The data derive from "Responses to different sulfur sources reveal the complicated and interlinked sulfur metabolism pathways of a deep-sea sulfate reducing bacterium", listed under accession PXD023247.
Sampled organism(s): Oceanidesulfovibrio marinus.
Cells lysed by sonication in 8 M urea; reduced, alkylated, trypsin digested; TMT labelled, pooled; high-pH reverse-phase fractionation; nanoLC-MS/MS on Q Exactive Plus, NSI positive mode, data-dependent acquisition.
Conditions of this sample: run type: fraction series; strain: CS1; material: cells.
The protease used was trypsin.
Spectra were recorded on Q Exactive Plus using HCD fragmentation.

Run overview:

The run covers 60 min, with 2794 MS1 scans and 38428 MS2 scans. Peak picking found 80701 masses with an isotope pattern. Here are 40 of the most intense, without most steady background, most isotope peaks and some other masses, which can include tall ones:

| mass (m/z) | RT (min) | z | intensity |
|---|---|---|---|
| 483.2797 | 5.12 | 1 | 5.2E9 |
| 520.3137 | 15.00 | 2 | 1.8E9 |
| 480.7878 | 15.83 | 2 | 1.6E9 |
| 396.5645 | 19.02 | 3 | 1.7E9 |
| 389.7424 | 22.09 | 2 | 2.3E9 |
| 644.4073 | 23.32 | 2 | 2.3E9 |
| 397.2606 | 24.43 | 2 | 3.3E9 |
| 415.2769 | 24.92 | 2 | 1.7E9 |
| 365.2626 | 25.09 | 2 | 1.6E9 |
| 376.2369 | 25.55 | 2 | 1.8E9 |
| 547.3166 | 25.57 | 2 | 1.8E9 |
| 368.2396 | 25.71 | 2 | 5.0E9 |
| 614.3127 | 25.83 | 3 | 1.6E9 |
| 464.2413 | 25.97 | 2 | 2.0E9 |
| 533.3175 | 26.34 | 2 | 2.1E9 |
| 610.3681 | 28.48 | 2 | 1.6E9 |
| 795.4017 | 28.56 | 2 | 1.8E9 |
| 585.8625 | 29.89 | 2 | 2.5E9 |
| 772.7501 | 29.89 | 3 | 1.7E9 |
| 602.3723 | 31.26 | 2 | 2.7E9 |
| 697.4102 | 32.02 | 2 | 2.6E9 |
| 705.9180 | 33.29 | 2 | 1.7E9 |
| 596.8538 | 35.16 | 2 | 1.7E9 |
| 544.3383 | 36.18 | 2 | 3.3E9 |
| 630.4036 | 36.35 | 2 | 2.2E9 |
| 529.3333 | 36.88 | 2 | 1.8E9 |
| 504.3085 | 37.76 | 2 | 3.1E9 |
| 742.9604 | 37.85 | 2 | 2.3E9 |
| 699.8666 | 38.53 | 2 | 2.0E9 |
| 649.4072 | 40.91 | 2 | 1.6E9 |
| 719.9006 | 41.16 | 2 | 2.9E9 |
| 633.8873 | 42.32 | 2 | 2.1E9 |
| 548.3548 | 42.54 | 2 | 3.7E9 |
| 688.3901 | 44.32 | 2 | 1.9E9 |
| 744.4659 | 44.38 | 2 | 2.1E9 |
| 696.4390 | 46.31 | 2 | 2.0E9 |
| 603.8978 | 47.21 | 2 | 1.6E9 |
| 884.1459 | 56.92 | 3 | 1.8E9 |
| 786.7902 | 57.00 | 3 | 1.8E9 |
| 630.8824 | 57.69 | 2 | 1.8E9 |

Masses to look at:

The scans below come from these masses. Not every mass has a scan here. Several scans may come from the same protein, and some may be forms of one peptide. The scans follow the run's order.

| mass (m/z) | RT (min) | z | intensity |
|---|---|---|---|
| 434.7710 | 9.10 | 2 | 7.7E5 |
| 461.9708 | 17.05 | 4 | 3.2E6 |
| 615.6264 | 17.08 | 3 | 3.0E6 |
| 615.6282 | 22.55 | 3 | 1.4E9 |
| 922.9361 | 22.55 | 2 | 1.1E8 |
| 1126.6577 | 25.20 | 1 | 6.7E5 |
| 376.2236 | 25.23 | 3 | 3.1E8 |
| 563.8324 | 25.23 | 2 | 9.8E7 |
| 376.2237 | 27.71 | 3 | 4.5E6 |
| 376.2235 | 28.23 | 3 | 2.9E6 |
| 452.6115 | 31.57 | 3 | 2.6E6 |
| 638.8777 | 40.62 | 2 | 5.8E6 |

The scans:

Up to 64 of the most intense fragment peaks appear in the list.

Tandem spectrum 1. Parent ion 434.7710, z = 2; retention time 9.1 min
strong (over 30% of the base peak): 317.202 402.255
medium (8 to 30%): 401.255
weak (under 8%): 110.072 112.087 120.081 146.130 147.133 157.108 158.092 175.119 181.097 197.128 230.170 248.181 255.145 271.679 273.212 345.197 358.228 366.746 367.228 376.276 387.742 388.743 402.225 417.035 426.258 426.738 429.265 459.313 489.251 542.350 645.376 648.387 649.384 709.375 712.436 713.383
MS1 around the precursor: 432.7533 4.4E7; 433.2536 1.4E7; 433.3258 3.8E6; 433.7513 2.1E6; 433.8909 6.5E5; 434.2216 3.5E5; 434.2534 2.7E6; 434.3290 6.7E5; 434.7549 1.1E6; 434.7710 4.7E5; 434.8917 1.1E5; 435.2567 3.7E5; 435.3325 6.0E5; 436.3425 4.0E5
Hits:
1. RPVEVLR [low, 40%]
2. anything else [low, 60%]
Protein: Periplasmic [NiFe] hydrogenase large subunit (DQK91_07035, A0A6P1ZIP9), if the peptide is right
Marked peaks: imm. R-NH3 112.087, y1-H2O 157.108, y1-NH3 158.092, y1 175.119, precursor-NH3^2 426.258, y6 712.436

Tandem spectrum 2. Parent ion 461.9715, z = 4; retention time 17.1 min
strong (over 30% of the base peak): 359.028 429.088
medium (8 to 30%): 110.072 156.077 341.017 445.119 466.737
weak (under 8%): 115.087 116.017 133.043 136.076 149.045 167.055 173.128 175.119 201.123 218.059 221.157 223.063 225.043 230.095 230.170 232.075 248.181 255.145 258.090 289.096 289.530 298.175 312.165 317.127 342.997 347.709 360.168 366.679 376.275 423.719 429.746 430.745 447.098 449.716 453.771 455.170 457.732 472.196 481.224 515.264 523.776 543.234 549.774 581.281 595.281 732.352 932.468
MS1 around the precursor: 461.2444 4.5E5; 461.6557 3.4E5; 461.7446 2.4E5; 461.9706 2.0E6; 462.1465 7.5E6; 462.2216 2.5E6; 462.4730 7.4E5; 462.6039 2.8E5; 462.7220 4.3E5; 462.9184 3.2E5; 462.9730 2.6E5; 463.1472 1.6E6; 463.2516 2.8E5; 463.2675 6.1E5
Hits:
1. (tmt)-TVHSYDPC(cam)IAC(cam)GVH [high, 99%]
Protein: Periplasmic [NiFe] hydrogenase large subunit (DQK91_07035, A0A6P1ZIP9)
Marked peaks: imm. H 110.072, imm. C(cam) 133.043, imm. Y 136.076, y1 156.077, cleaved tag 230.170, y2 255.145, y3 312.165, b6-H2O^2 457.732, b6^2 466.737, y4 472.196, b7^2 515.264, y5 543.234, b8^2 595.281, b6 932.468

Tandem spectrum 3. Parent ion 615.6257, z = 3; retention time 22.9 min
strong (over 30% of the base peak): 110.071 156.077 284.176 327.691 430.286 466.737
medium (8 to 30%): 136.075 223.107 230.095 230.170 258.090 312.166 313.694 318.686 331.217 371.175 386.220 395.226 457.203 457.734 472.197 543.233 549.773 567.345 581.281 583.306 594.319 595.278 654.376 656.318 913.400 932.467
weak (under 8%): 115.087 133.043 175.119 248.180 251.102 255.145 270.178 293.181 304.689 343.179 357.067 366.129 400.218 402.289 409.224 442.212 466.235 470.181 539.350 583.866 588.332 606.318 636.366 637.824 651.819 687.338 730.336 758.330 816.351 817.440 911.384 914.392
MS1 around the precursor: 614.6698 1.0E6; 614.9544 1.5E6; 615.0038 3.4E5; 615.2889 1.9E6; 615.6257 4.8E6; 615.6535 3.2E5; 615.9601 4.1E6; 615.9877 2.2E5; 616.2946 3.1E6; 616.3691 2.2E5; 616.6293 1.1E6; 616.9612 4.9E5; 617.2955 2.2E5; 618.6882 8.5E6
The same neutral mass as scan 2, in a different charge state, but 6 min later. Shared peaks include scan 2's b6, b6^2, b8^2, y1, y2, y3, y4 and y5.
Hits:
1. (tmt)-TVHSYDPC(cam)IAC(cam)GVH [high, 99%]
Protein: Periplasmic [NiFe] hydrogenase large subunit (DQK91_07035, A0A6P1ZIP9)
Marked peaks: imm. H 110.071, imm. C(cam) 133.043, imm. Y 136.075, y1 156.077, internal SY-CO 223.107, internal PC(cam)-CO 230.095, cleaved tag 230.170, internal SY 251.102, y2 255.145, internal PC(cam) 258.090, b3^2 284.176, y3 312.166, b4-H2O^2 318.686, b4^2 327.691, b1 331.217, internal SYD 366.129, internal PC(cam)I 371.175, b5-H2O^2 400.218, a2 402.289, b5^2 409.224, b2 430.286, internal PC(cam)IA 442.212, y8^2 457.203, b6-H2O^2 457.734, b6^2 466.737, y4 472.197, a3 539.350, y5 543.233, b3 567.345, b8^2 595.278, b4-H2O 636.366, b9^2 651.819, b4 654.376, y6 656.318, b10^2 687.338, y7 816.351, b5 817.440, y8 913.400, b6 932.467

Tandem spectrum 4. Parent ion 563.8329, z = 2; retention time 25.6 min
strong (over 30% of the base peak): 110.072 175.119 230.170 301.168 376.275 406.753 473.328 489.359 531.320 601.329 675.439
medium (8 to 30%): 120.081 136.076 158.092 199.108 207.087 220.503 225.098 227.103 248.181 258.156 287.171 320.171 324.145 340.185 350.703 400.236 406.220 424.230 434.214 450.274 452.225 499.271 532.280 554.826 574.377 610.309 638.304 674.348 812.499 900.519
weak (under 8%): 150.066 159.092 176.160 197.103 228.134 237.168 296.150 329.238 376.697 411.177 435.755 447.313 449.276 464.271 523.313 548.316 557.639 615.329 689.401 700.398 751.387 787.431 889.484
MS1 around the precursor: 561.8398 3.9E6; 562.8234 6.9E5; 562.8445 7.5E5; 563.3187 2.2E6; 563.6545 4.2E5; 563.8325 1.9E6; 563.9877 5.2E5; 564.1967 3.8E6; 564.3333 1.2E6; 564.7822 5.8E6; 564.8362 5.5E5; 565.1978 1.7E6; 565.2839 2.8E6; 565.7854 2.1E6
Hits:
1. GGLSHWIK(tmt) [high, 98%]
Protein: Periplasmic [NiFe] hydrogenase large subunit (DQK91_07035, A0A6P1ZIP9)
Marked peaks: imm. H 110.072, imm. W 159.092, b3 228.134, cleaved tag 230.170, y1 376.275, y4^2 406.753, internal SHW 411.177, a5 424.230, b5-H2O 434.214, b5 452.225, y2 489.359, precursor-H2O^2 554.826, a6 610.309, b6 638.304, y3 675.439, b7 751.387, y4 812.499

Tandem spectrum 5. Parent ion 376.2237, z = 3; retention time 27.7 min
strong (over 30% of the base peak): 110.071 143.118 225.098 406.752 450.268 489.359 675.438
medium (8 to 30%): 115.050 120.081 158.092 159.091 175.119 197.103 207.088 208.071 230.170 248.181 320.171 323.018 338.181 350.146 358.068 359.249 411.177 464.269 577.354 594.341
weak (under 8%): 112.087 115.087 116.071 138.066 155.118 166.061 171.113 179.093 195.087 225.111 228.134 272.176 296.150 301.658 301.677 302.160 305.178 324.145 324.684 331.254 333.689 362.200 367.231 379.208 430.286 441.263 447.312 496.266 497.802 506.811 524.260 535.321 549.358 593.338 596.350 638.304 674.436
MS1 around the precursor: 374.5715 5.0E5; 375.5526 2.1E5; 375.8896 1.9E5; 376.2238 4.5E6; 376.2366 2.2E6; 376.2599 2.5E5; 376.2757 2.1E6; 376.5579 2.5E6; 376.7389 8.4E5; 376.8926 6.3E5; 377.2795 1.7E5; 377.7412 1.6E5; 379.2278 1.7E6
Same neutral mass as scan 4, at another charge, but 2 min later. Shared peaks include that scan's b3, b6, y2, y3 and y4^2.
Hits:
1. GGLSHWIK(tmt) [high, 99%]
Protein: Periplasmic [NiFe] hydrogenase large subunit (DQK91_07035, A0A6P1ZIP9)
Marked peaks: imm. H 110.071, b2 115.050, imm. W 159.091, b3 228.134, cleaved tag 230.170, internal LSH-H2O 320.171, internal LSH 338.181, y1-NH3 359.249, y4^2 406.752, internal SHW 411.177, y5-H2O^2 441.263, y5^2 450.268, y2 489.359, y6-H2O^2 497.802, y6^2 506.811, internal LSHW 524.260, y7^2 535.321, b6 638.304, y3 675.438

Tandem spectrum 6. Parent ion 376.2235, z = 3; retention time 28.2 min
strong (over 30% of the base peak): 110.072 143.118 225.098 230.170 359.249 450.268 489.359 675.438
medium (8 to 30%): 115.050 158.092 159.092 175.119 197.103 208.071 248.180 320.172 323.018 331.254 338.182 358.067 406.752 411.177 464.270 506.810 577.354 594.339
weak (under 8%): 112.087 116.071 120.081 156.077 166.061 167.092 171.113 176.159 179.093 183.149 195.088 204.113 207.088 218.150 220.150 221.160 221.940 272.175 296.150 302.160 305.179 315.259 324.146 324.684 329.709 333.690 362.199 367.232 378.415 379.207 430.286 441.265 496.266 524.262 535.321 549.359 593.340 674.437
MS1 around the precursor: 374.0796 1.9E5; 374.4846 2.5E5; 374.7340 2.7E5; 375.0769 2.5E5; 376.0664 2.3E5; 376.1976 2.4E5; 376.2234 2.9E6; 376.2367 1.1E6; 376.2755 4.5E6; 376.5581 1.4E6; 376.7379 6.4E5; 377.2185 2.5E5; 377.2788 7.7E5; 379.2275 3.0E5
Same precursor as scan 5. Shared peaks include that scan's b2, y2, y3, y4^2, y5^2, y6^2 and y7^2.
Hits:
1. GGLSHWIK(tmt) [high, 99%]
Protein: Periplasmic [NiFe] hydrogenase large subunit (DQK91_07035, A0A6P1ZIP9)
Marked peaks: imm. H 110.072, b2 115.050, imm. W 159.092, cleaved tag 230.170, internal LSH-H2O 320.172, y3-NH3^2 329.709, internal LSH 338.182, y1-NH3 359.249, y4^2 406.752, internal SHW 411.177, y5-H2O^2 441.265, y5^2 450.268, y2 489.359, y6^2 506.810, internal LSHW 524.262, y7^2 535.321, y3 675.438

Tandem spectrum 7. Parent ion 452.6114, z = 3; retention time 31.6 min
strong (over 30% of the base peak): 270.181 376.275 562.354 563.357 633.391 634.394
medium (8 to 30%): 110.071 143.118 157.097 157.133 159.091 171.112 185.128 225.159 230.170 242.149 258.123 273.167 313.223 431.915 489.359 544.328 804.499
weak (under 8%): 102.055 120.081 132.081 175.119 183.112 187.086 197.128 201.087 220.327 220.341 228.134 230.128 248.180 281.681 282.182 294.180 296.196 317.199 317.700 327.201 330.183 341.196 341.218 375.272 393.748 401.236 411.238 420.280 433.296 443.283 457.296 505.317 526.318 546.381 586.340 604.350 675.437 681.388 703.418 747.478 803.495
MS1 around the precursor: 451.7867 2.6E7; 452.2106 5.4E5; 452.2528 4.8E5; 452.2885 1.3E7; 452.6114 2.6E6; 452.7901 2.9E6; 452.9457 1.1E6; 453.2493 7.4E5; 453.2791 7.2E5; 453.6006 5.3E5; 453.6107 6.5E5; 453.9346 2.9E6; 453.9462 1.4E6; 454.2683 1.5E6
Relative to scan 4, this peptide measures about 229.16 Da heavier. Shared peaks include scan 4's y1, y2 and y3. Shifted by that mass: scan 4's b3 to 457.296, b5 to 681.388.
Hits:
1. (tmt)-GGLSHWIK(tmt) [high, 98%]
Protein: Periplasmic [NiFe] hydrogenase large subunit (DQK91_07035, A0A6P1ZIP9)
Marked peaks: imm. H 110.071, imm. W 159.091, cleaved tag 230.170, b5^2 341.196, y1 376.275, b3 457.296, y2 489.359, b4-H2O 526.318, b4 544.328, y3 675.437, b5 681.388

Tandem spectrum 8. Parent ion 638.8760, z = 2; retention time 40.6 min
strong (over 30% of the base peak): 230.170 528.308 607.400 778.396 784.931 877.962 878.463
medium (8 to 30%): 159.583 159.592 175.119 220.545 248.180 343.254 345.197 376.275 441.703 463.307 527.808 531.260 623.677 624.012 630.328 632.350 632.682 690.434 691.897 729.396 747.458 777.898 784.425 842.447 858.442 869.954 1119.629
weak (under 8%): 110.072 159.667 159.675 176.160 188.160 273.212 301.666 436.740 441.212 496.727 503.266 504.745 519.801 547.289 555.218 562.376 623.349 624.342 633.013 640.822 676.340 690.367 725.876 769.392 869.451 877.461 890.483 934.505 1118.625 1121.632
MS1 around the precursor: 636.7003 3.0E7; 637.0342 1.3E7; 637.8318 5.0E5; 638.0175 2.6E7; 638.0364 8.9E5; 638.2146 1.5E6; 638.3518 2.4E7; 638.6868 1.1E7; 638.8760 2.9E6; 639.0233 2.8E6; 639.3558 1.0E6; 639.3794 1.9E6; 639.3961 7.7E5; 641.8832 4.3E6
Hits:
1. (tmt)-LMSEVTVIR [fairly high, 90%]
Protein: Protein-glutamate methylesterase/protein-glutamine glutaminase (cheB, A0ABX6NEQ0)
Marked peaks: y1 175.119, cleaved tag 230.170, b1 343.254, b4 690.367, b6 890.483, y8 934.505

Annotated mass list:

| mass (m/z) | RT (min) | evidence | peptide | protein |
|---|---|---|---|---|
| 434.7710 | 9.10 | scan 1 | RPVEVLR (only a guess) | Periplasmic [NiFe] hydrogenase large subunit (A0A6P1ZIP9), if the peptide is right |
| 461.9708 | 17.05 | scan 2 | (tmt)-TVHSYDPC(cam)IAC(cam)GVH | Periplasmic [NiFe] hydrogenase large subunit (A0A6P1ZIP9) |
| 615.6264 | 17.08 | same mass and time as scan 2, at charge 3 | (tmt)-TVHSYDPC(cam)IAC(cam)GVH | Periplasmic [NiFe] hydrogenase large subunit (A0A6P1ZIP9) |
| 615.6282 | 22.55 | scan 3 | (tmt)-TVHSYDPC(cam)IAC(cam)GVH | Periplasmic [NiFe] hydrogenase large subunit (A0A6P1ZIP9) |
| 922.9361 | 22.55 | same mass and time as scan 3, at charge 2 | (tmt)-TVHSYDPC(cam)IAC(cam)GVH | Periplasmic [NiFe] hydrogenase large subunit (A0A6P1ZIP9) |
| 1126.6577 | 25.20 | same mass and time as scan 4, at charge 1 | GGLSHWIK(tmt) | Periplasmic [NiFe] hydrogenase large subunit (A0A6P1ZIP9) |
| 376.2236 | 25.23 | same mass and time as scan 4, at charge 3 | GGLSHWIK(tmt) | Periplasmic [NiFe] hydrogenase large subunit (A0A6P1ZIP9) |
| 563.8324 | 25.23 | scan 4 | GGLSHWIK(tmt) | Periplasmic [NiFe] hydrogenase large subunit (A0A6P1ZIP9) |
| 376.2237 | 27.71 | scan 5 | GGLSHWIK(tmt) | Periplasmic [NiFe] hydrogenase large subunit (A0A6P1ZIP9) |
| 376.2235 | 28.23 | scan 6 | GGLSHWIK(tmt) | Periplasmic [NiFe] hydrogenase large subunit (A0A6P1ZIP9) |
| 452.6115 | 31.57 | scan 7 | (tmt)-GGLSHWIK(tmt) | Periplasmic [NiFe] hydrogenase large subunit (A0A6P1ZIP9) |
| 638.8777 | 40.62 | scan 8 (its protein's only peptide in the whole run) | (tmt)-LMSEVTVIR | cheB (rests on one peptide) |

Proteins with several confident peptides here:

- Scans 2, 3, 4, 5, 6 and 7: 2 peptides of Periplasmic [NiFe] hydrogenase large subunit (DQK91_07035, A0A6P1ZIP9). These scans cover residues 467-474 and 526-539 of its 554 residues. Scan 1 may belong here too.